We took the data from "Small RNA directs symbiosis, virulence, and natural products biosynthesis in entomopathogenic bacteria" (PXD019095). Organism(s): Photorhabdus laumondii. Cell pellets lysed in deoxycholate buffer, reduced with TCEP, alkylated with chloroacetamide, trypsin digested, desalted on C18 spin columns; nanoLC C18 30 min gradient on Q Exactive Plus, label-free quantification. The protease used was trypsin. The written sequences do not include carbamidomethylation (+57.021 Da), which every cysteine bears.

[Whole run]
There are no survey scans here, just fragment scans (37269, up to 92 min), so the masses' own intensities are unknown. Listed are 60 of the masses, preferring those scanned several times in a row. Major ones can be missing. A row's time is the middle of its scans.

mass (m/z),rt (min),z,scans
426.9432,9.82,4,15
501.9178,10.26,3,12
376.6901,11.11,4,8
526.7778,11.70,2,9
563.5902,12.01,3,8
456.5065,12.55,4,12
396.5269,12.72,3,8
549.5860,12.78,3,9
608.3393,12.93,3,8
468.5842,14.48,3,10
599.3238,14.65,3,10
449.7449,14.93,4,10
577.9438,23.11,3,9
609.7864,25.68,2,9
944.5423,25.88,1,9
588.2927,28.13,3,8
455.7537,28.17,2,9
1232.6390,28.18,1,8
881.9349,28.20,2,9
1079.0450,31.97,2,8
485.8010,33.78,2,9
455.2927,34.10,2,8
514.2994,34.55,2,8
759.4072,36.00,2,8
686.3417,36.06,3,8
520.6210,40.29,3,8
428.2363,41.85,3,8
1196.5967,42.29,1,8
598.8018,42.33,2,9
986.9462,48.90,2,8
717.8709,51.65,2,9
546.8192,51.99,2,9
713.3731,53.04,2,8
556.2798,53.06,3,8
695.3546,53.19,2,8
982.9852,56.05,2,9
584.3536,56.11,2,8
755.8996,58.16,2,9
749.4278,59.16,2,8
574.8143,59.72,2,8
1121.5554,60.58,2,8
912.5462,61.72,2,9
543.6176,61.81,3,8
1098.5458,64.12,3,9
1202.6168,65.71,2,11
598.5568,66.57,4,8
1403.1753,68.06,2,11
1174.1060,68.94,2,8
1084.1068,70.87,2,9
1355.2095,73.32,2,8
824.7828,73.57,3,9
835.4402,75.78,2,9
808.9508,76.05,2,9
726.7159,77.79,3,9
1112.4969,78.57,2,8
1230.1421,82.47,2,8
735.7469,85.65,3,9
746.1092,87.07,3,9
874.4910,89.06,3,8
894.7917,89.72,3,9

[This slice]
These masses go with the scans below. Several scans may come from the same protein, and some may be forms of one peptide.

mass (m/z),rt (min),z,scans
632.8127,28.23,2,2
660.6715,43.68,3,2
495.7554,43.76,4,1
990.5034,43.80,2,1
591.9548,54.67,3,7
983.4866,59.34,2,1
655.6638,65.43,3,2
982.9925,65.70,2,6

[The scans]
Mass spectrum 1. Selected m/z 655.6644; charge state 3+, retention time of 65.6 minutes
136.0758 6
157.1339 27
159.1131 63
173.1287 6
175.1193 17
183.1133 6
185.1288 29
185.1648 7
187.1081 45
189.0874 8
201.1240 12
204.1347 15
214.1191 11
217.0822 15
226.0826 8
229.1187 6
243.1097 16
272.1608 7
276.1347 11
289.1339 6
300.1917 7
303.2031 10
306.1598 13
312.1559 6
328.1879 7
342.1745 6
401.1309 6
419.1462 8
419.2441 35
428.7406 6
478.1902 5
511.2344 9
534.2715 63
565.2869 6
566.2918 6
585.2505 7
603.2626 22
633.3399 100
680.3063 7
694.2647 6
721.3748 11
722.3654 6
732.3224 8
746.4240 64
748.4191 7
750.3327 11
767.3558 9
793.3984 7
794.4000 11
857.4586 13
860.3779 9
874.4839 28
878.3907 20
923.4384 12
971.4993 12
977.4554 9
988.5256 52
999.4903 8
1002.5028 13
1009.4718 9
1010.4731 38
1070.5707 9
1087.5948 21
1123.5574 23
Fragment assignments:
- a2, 157.1339
- y1, 175.1193
- b2, 185.1288
- internal SE-CO, 189.0874
- internal DI-CO, 201.1240
- internal VN, 214.1191
- internal SE, 217.0822
- internal DI, 229.1187
- internal NQ, 243.1097
- b3, 272.1608
- internal FQ, 276.1347
- y2-NH3, 289.1339
- y2, 306.1598
- internal LVD, 328.1879
- internal QVN, 342.1745
- internal SESD, 419.1462
- y3, 419.2441
- y7-H2O 2+, 428.7406
- internal SDFQ, 478.1902
- y4, 534.2715
- y14 3+, 565.2869
- b6-H2O, 585.2505
- b6, 603.2626
- y5, 633.3399
- b7-H2O, 732.3224
- y6, 746.4240
- b7, 750.3327
- y7-NH3, 857.4586
- b8-H2O, 860.3779
- y7, 874.4839
- b8, 878.3907
- y8-NH3, 971.4993
- b9, 977.4554
- y8, 988.5256
- y9-NH3, 1070.5707
- y9, 1087.5948
Hits: {"IASESDFQVNQLVDIMR": 0.99}

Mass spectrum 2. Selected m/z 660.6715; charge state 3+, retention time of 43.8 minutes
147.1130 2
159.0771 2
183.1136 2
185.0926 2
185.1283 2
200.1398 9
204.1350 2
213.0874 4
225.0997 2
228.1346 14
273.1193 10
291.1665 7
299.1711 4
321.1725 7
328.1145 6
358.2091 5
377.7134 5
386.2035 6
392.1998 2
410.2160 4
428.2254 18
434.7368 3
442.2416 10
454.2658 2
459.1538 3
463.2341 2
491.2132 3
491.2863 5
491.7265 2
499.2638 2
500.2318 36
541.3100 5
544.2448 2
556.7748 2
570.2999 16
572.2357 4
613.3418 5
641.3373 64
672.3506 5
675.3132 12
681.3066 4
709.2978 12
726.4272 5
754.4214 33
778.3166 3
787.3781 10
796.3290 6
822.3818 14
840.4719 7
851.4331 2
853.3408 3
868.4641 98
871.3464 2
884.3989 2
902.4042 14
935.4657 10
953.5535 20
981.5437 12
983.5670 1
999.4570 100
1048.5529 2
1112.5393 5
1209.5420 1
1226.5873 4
Fragment assignments:
- y1, 147.1130
- internal PD-CO, 185.0926
- internal AL, 185.1283
- internal LN-CO, 200.1398
- y2, 204.1350
- internal PD, 213.0874
- internal HS, 225.0997
- internal LN, 228.1346
- y3, 291.1665
- internal ALN, 299.1711
- b7 2+, 321.1725
- internal PDD, 328.1145
- b8 2+, 377.7134
- y4-H2O, 410.2160
- y4, 428.2254
- b9 2+, 434.7368
- b4, 442.2416
- internal PDDM, 459.1538
- b5, 499.2638
- y9 2+, 500.2318
- y5, 541.3100
- y10 2+, 556.7748
- b6, 570.2999
- internal PDDML, 572.2357
- a7, 613.3418
- b7, 641.3373
- y6, 672.3506
- internal PDDMLH, 709.2978
- a8, 726.4272
- b8, 754.4214
- y7, 787.3781
- a9, 840.4719
- b9-NH3, 851.4331
- b9, 868.4641
- y8-H2O, 884.3989
- y8, 902.4042
- a10, 953.5535
- b10, 981.5437
- y9, 999.4570
- y10, 1112.5393
- y11, 1226.5873
Hits: {"RGIDGAALNIPDDMLHSGK": 0.99}

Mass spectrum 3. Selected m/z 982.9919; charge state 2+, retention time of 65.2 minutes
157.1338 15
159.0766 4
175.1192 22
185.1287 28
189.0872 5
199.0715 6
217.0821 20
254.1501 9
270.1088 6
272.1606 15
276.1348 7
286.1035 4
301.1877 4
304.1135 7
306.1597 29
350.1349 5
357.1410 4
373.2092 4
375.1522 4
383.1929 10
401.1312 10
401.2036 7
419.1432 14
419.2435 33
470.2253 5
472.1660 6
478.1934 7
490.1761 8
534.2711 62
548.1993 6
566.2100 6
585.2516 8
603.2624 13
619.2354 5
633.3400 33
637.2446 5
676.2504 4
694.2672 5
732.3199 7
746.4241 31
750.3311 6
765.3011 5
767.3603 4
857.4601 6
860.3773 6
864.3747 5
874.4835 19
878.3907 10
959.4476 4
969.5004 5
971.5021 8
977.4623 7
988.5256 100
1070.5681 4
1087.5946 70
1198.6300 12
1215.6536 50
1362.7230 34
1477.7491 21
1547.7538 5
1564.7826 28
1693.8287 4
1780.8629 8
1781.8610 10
Same neutral mass as scan 1, at another charge and at about the same time. Recurring here: scan 1's y2, y3, y4, y5, y6, y7, y8 and y9.
Fragment assignments:
- a2, 157.1338
- internal AS, 159.0766
- y1, 175.1192
- b2, 185.1287
- internal SE-CO, 189.0872
- internal SE-H2O, 199.0715
- internal SE, 217.0821
- b3-H2O, 254.1501
- b3, 272.1606
- internal FQ, 276.1348
- internal SES-H2O, 286.1035
- internal SES, 304.1135
- y2, 306.1597
- internal SDF, 350.1349
- a4, 373.2092
- internal ASES, 375.1522
- b4-H2O, 383.1929
- b4, 401.2036
- internal SESD, 419.1432
- y3, 419.2435
- b5-H2O, 470.2253
- internal SDFQ, 478.1934
- y4, 534.2711
- b6-H2O, 585.2516
- b6, 603.2624
- y5, 633.3400
- b7-H2O, 732.3199
- y6, 746.4241
- b7, 750.3311
- y7-NH3, 857.4601
- b8-H2O, 860.3773
- y7, 874.4835
- b8, 878.3907
- b9-H2O, 959.4476
- y8-NH3, 971.5021
- b9, 977.4623
- y8, 988.5256
- y9-NH3, 1070.5681
- y9, 1087.5946
- y10-NH3, 1198.6300
- y10, 1215.6536
- y11, 1362.7230
- y12, 1477.7491
- y13-NH3, 1547.7538
- y13, 1564.7826
- y14, 1693.8287
- y15, 1780.8629
- y15 M+1, 1781.8610
Hits: {"IASESDFQVNQLVDIMR": 0.99}

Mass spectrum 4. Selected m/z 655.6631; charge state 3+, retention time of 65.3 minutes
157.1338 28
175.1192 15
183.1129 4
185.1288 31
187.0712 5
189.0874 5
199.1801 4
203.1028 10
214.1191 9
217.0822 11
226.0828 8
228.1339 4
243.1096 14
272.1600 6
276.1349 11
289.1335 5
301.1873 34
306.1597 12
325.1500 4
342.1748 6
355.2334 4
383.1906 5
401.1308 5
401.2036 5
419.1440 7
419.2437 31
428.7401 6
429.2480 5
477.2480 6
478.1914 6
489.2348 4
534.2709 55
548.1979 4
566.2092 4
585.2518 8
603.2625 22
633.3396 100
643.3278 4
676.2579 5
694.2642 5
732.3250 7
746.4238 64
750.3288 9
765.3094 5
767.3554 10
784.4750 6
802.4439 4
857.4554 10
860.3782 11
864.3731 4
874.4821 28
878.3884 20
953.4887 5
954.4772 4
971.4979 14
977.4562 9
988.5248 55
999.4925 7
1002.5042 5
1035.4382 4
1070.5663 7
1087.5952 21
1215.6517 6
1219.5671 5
Same neutral mass as scan 3, at another charge and at about the same time. The peaks in common include scan 3's y3, y4, y5, y6, y7, y8, y9 and y10.
Fragment assignments:
- a2, 157.1338
- y1, 175.1192
- b2, 185.1288
- internal SE-CO, 189.0874
- internal VN, 214.1191
- internal SE, 217.0822
- internal QV, 228.1339
- internal NQ, 243.1096
- b3, 272.1600
- internal FQ, 276.1349
- y2-NH3, 289.1335
- y2, 306.1597
- internal QVN, 342.1748
- b4-H2O, 383.1906
- b4, 401.2036
- internal SESD, 419.1440
- y3, 419.2437
- y7-H2O 2+, 428.7401
- y7-H2O 2+ M+1, 429.2480
- internal SDFQ, 478.1914
- y4, 534.2709
- b6-H2O, 585.2518
- b6, 603.2625
- y5, 633.3396
- b7-H2O, 732.3250
- y6, 746.4238
- b7, 750.3288
- y7-NH3, 857.4554
- b8-H2O, 860.3782
- y7, 874.4821
- b8, 878.3884
- y8-NH3, 971.4979
- b9, 977.4562
- y8, 988.5248
- y9-NH3, 1070.5663
- y9, 1087.5952
- y10, 1215.6517
- b11, 1219.5671
Hits: {"IASESDFQVNQLVDIMR": 0.99}

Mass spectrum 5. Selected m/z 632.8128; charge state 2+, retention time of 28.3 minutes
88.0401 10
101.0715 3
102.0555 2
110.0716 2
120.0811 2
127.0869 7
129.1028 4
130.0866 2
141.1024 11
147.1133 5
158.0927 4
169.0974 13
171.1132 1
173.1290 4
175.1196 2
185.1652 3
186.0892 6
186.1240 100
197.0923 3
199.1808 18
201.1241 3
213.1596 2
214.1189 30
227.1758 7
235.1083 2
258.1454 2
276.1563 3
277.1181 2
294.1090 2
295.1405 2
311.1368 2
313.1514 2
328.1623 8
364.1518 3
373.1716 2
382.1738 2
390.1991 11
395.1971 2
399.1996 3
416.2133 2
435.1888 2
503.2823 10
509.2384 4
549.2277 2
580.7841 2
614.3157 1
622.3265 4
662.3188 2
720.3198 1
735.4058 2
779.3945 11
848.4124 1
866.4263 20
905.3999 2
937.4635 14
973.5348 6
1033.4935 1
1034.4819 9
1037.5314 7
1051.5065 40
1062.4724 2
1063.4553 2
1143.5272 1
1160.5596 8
Fragment assignments:
- E immonium, 102.0555
- F immonium, 120.0811
- y1-H2O, 129.1028
- y1-NH3, 130.0866
- y1, 147.1133
- internal NA-CO, 158.0927
- internal NA, 186.0892
- a2, 186.1240
- b2-NH3, 197.0923
- b2, 214.1189
- internal SF, 235.1083
- y2-H2O, 258.1454
- y2, 276.1563
- internal FE, 277.1181
- b3-NH3, 311.1368
- b3, 328.1623
- internal SFE, 364.1518
- y3-NH3, 373.1716
- b4-NH3, 382.1738
- y3, 390.1991
- b4, 399.1996
- internal ASFE, 435.1888
- y4, 503.2823
- y5-H2O, 614.3157
- y6, 779.3945
- y7-H2O, 848.4124
- y7, 866.4263
- y8, 937.4635
- y9-H2O, 1033.4935
- y9-NH3, 1034.4819
- y9, 1051.5065
Hits: {"NVNASFELNEK": 0.99}

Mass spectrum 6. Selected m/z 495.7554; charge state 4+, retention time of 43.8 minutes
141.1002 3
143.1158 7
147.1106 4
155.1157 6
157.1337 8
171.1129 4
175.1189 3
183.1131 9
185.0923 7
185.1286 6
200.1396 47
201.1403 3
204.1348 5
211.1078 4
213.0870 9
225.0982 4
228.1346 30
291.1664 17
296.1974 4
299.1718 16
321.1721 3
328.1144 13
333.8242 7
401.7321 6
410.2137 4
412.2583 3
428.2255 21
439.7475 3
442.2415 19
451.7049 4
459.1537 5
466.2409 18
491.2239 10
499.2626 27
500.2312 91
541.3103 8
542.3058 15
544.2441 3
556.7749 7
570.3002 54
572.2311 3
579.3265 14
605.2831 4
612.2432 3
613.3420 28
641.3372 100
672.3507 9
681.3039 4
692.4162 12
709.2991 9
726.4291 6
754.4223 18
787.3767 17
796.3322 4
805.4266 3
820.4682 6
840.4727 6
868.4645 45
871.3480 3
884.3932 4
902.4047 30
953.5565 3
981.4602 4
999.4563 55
Same neutral mass as scan 2, at another charge and at about the same time. Shared peaks include scan 2's y4, y5, y6, y7, y8, y9, y9 2+ and y10 2+.
Fragment assignments:
- internal GI-CO, 143.1158
- y1, 147.1106
- internal AL-CO, 157.1337
- internal GI, 171.1129
- internal PD-CO, 185.0923
- internal AL, 185.1286
- internal LN-CO, 200.1396
- internal LN-CO M+1, 201.1403
- y2, 204.1348
- internal PD, 213.0870
- internal HS, 225.0982
- internal LN, 228.1346
- y3, 291.1664
- internal ALN, 299.1718
- b7 2+, 321.1721
- internal PDD, 328.1144
- y9 3+, 333.8242
- y4-H2O, 410.2137
- internal ALNI, 412.2583
- y4, 428.2255
- b4, 442.2415
- y8 2+, 451.7049
- internal PDDM, 459.1537
- y9-H2O 2+, 491.2239
- b5, 499.2626
- y9 2+, 500.2312
- y5, 541.3103
- a6, 542.3058
- y10 2+, 556.7749
- b6, 570.3002
- internal PDDML, 572.2311
- y11-NH3 2+, 605.2831
- a7, 613.3420
- b7, 641.3372
- y6, 672.3507
- internal PDDMLH, 709.2991
- a8, 726.4291
- b8, 754.4223
- y7, 787.3767
- a9, 840.4727
- b9, 868.4645
- y8-H2O, 884.3932
- y8, 902.4047
- y9, 999.4563
Hits: {"RGIDGAALNIPDDMLHSGK": 0.99}

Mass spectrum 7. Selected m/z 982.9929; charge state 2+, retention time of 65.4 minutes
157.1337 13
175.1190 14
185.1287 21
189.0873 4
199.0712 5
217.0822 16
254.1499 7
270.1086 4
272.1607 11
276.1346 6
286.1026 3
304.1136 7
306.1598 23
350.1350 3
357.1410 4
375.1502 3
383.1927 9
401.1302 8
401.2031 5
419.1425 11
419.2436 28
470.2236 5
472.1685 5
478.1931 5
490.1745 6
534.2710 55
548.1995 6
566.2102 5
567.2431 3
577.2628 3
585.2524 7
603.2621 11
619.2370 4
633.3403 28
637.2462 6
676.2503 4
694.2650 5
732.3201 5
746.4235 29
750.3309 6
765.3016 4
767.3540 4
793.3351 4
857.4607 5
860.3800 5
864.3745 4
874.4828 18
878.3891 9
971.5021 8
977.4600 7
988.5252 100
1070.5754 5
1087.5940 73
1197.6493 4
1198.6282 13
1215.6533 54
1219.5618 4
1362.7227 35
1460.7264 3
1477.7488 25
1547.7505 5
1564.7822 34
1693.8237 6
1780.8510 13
The same neutral mass as scan 1, at another charge and at about the same time. Recurring here: that scan's y2, y3, y4, y5, y6, y7, y8 and y9.
Fragment assignments:
- a2, 157.1337
- y1, 175.1190
- b2, 185.1287
- internal SE-CO, 189.0873
- internal SE-H2O, 199.0712
- internal SE, 217.0822
- b3-H2O, 254.1499
- b3, 272.1607
- internal FQ, 276.1346
- internal SES-H2O, 286.1026
- internal SES, 304.1136
- y2, 306.1598
- internal SDF, 350.1350
- internal ASES, 375.1502
- b4-H2O, 383.1927
- b4, 401.2031
- internal SESD, 419.1425
- y3, 419.2436
- b5-H2O, 470.2236
- internal SDFQ, 478.1931
- y4, 534.2710
- b6-H2O, 585.2524
- b6, 603.2621
- y5, 633.3403
- b7-H2O, 732.3201
- y6, 746.4235
- b7, 750.3309
- y7-NH3, 857.4607
- b8-H2O, 860.3800
- y7, 874.4828
- b8, 878.3891
- y8-NH3, 971.5021
- b9, 977.4600
- y8, 988.5252
- y9-NH3, 1070.5754
- y9, 1087.5940
- y10-H2O, 1197.6493
- y10-NH3, 1198.6282
- y10, 1215.6533
- b11, 1219.5618
- y11, 1362.7227
- y12-NH3, 1460.7264
- y12, 1477.7488
- y13-NH3, 1547.7505
- y13, 1564.7822
- y14, 1693.8237
- y15, 1780.8510
Hits: {"IASESDFQVNQLVDIMR": 0.99}

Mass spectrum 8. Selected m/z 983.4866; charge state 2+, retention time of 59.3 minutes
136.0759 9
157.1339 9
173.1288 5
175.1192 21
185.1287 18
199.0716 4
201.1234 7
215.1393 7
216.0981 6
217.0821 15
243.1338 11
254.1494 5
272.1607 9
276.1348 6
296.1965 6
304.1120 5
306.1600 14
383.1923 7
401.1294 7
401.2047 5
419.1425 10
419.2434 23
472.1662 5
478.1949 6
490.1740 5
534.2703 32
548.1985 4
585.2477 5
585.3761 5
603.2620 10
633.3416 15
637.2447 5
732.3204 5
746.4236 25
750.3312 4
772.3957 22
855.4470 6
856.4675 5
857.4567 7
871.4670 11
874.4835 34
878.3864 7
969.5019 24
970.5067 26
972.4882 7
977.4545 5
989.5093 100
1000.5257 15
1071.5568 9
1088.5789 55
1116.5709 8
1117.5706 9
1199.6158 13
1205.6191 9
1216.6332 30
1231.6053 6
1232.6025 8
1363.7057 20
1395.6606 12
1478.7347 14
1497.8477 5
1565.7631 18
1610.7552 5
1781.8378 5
Compared with scan 1, this peptide measures about 0.99 Da heavier. The peaks in common include that scan's b9, y1, y2, y3, y4, y5, y6 and y7. Shifted by that mass: scan 1's y8 to 989.5093, y9 to 1088.5789.
Fragment assignments:
- a2, 157.1339
- y1, 175.1192
- b2, 185.1287
- internal SE-H2O, 199.0716
- internal SE, 217.0821
- b3-H2O, 254.1494
- b3, 272.1607
- internal FQ, 276.1348
- internal SES, 304.1120
- y2, 306.1600
- b4-H2O, 383.1923
- b4, 401.2047
- internal SESD, 419.1425
- y3, 419.2434
- internal SDFQ, 478.1949
- y4, 534.2703
- b6-H2O, 585.2477
- b6, 603.2620
- y5, 633.3416
- b7-H2O, 732.3204
- y6, 746.4236
- b7, 750.3312
- y7-H2O, 856.4675
- y7-NH3, 857.4567
- y7, 874.4835
- b8, 878.3864
- y8-NH3, 972.4882
- b9, 977.4545
- y8, 989.5093
- y9-NH3, 1071.5568
- y9, 1088.5789
- y10-NH3, 1199.6158
- y10, 1216.6332
- y11, 1363.7057
- y12, 1478.7347
- y13, 1565.7631
- y15, 1781.8378
Hits: {"IASESDFQVN(deam)QLVDIMR": 0.99}

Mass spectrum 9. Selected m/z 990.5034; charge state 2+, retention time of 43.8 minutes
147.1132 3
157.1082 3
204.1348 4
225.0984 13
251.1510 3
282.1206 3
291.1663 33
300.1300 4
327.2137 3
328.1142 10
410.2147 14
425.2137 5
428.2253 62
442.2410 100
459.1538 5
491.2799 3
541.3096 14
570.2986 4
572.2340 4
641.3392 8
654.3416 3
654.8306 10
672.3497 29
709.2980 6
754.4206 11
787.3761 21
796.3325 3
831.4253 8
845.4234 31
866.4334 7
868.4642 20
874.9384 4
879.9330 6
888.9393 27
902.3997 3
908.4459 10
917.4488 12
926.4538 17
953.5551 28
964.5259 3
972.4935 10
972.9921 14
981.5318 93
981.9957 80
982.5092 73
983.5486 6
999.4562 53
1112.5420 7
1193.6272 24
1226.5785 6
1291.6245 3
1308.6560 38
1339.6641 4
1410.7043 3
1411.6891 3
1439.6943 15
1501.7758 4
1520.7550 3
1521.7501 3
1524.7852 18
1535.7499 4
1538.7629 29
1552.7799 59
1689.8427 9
Same neutral mass as scan 6, at another charge and at about the same time. Recurring here: that scan's y2, y3, y4, y5, y6, y7, y8 and y9.
Fragment assignments:
- y1, 147.1132
- y2, 204.1348
- internal HS, 225.0984
- internal LH, 251.1510
- internal HSG, 282.1206
- y3, 291.1663
- b3, 327.2137
- internal PDD, 328.1142
- y4-H2O, 410.2147
- b4-NH3, 425.2137
- y4, 428.2253
- b4, 442.2410
- internal PDDM, 459.1538
- b10 2+, 491.2799
- y5, 541.3096
- b6, 570.2986
- internal PDDML, 572.2340
- b7, 641.3392
- y6-H2O, 654.3416
- b13 2+, 654.8306
- y6, 672.3497
- internal PDDMLH, 709.2980
- b8, 754.4206
- y7, 787.3761
- b16 2+, 845.4234
- b9, 868.4642
- y17-H2O 2+, 874.9384
- b17-H2O 2+, 879.9330
- b17 2+, 888.9393
- y8, 902.3997
- b18-H2O 2+, 908.4459
- b18 2+, 917.4488
- b10-NH3, 964.5259
- parent-NH3 2+, 981.9957
- parent-NH3 2+ M+1, 982.5092
- y9, 999.4562
- y10, 1112.5420
- b12, 1193.6272
- y11, 1226.5785
- b13-NH3, 1291.6245
- b13, 1308.6560
- y12, 1339.6641
- y13, 1410.7043
- a14, 1411.6891
- b14, 1439.6943
- y15-H2O, 1520.7550
- y15-NH3, 1521.7501
- a15, 1524.7852
- b15-NH3, 1535.7499
- y15, 1538.7629
- b15, 1552.7799
- b16, 1689.8427
Hits: {"RGIDGAALNIPDDMLHSGK": 0.99}

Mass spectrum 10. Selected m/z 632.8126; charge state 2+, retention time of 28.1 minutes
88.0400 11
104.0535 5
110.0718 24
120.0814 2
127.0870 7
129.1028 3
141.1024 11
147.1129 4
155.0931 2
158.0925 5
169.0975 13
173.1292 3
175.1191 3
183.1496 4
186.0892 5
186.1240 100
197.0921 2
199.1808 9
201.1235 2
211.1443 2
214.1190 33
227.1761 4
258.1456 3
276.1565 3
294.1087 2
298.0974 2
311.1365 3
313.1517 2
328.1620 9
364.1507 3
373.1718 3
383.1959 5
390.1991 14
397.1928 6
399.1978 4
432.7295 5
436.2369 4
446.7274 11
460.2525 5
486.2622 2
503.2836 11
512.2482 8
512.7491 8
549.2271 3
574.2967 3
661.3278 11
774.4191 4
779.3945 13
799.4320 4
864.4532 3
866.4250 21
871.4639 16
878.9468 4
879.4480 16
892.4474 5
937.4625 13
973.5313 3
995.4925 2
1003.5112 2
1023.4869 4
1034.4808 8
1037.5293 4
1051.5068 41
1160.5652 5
Same precursor as scan 5 and at about the same time. Recurring here: scan 5's y1, y2, y3, y4, y6, y7, y8 and y9.
Fragment assignments:
- F immonium, 120.0814
- y1-H2O, 129.1028
- y1, 147.1129
- internal NA-CO, 158.0925
- internal NA, 186.0892
- a2, 186.1240
- b2-NH3, 197.0921
- b2, 214.1190
- y2-H2O, 258.1456
- y2, 276.1565
- b3-NH3, 311.1365
- b3, 328.1620
- internal SFE, 364.1507
- y3-NH3, 373.1718
- y3, 390.1991
- b4, 399.1978
- y4, 503.2836
- y6, 779.3945
- y7, 866.4250
- y8, 937.4625
- y9-NH3, 1034.4808
- y9, 1051.5068
Hits: {"NVNASFELNEK": 0.99}

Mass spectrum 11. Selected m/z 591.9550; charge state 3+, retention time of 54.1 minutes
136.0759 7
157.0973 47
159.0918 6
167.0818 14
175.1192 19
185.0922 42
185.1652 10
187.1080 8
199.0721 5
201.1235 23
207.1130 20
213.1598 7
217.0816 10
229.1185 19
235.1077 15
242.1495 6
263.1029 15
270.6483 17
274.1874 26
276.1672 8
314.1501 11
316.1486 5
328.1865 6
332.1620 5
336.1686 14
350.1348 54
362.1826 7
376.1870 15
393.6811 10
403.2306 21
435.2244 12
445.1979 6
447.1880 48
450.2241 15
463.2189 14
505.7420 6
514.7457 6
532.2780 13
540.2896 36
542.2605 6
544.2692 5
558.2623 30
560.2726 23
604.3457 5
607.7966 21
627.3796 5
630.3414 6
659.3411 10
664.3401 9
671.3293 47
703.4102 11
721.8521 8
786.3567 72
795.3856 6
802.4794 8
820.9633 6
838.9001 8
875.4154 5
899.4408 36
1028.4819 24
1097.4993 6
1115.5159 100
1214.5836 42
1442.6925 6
Fragment assignments:
- a2, 157.0973
- b2-H2O, 167.0818
- y1, 175.1192
- b2, 185.0922
- internal IV-CO, 185.1652
- internal VS, 187.1080
- internal SE-H2O, 199.0721
- internal DI-CO, 201.1235
- internal SF-CO, 207.1130
- internal IV, 213.1598
- internal SE, 217.0816
- internal DI, 229.1185
- internal SF, 235.1077
- internal FD, 263.1029
- y4 2+, 270.6483
- y2, 274.1874
- b3-H2O, 314.1501
- internal VSE, 316.1486
- internal DIV, 328.1865
- b3, 332.1620
- y5 2+, 336.1686
- internal SFD, 350.1348
- internal FDI, 376.1870
- y6 2+, 393.6811
- y3, 403.2306
- internal SEID, 445.1979
- b4, 447.1880
- y7 2+, 450.2241
- internal SFDI, 463.2189
- y8-H2O 2+, 505.7420
- y8 2+, 514.7457
- a5, 532.2780
- y4, 540.2896
- b5-H2O, 542.2605
- y9 2+, 558.2623
- b5, 560.2726
- y10 2+, 607.7966
- b6, 659.3411
- y11 2+, 664.3401
- y5, 671.3293
- y12 2+, 721.8521
- y6, 786.3567
- y13 2+, 795.3856
- y14 2+, 838.9001
- b8, 875.4154
- y7, 899.4408
- y8, 1028.4819
- y9-H2O, 1097.4993
- y9, 1115.5159
- y10, 1214.5836
- y12, 1442.6925
Hits: {"PSFDIVSEIDMHEVR": 0.99}

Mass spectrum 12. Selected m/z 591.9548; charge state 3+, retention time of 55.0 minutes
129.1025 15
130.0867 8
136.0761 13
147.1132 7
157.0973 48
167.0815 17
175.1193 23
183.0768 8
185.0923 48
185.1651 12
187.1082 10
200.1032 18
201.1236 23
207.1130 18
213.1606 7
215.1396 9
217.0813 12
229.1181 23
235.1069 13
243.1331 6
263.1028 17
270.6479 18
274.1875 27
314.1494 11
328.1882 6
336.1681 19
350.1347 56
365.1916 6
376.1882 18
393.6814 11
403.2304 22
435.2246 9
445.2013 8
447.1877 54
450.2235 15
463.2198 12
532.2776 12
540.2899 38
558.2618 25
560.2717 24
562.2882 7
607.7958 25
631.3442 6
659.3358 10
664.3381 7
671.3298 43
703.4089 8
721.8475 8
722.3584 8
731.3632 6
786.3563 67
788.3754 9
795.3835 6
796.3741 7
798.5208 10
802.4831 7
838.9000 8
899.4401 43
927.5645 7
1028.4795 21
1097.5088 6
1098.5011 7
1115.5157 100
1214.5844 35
Same precursor as scan 11. Shared peaks include that scan's y9, y9 2+, y10, y10 2+, y11 2+, y12 2+, y13 2+ and y14 2+.
Fragment assignments:
- a2, 157.0973
- b2-H2O, 167.0815
- y1, 175.1193
- b2, 185.0923
- internal IV-CO, 185.1651
- internal VS, 187.1082
- internal DI-CO, 201.1236
- internal SF-CO, 207.1130
- internal IV, 213.1606
- internal EI-CO, 215.1396
- internal SE, 217.0813
- internal DI, 229.1181
- internal SF, 235.1069
- internal EI, 243.1331
- internal FD, 263.1028
- y4 2+, 270.6479
- y2, 274.1875
- b3-H2O, 314.1494
- internal DIV, 328.1882
- y5 2+, 336.1681
- internal SFD, 350.1347
- internal FDI, 376.1882
- y6 2+, 393.6814
- y3, 403.2304
- b4, 447.1877
- y7 2+, 450.2235
- internal SFDI, 463.2198
- a5, 532.2776
- y4, 540.2899
- y9 2+, 558.2618
- b5, 560.2717
- y10 2+, 607.7958
- a6, 631.3442
- b6, 659.3358
- y11 2+, 664.3381
- y5, 671.3298
- y12 2+, 721.8475
- y12 2+ M+1, 722.3584
- y6, 786.3563
- y13 2+, 795.3835
- y14 2+, 838.9000
- y7, 899.4401
- y8, 1028.4795
- y9-H2O, 1097.5088
- y9-H2O M+1, 1098.5011
- y9, 1115.5157
- y10, 1214.5844
Hits: {"PSFDIVSEIDMHEVR": 0.99}

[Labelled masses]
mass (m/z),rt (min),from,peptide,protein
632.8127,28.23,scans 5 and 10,NVNASFELNEK,plu3881
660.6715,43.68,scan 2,RGIDGAALNIPDDMLHSGK,plu3881
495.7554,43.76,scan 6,RGIDGAALNIPDDMLHSGK,plu3881
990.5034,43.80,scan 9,RGIDGAALNIPDDMLHSGK,plu3881
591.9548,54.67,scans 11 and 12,PSFDIVSEIDMHEVR,plu3881
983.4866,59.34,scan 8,IASESDFQVN(deam)QLVDIMR,plu3881
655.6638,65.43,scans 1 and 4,IASESDFQVNQLVDIMR,plu3881
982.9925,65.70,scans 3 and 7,IASESDFQVNQLVDIMR,plu3881

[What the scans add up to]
- Scans 1, 2, 3, 4, 5, 6, 7, 8, 9, 10, 11 and 12: 4 peptides of Nucleotide-binding protein plu3881 (plu3881, Q7N0K1). These scans cover residues 2-16, 34-44, 50-66 and 72-90 of its 163 residues.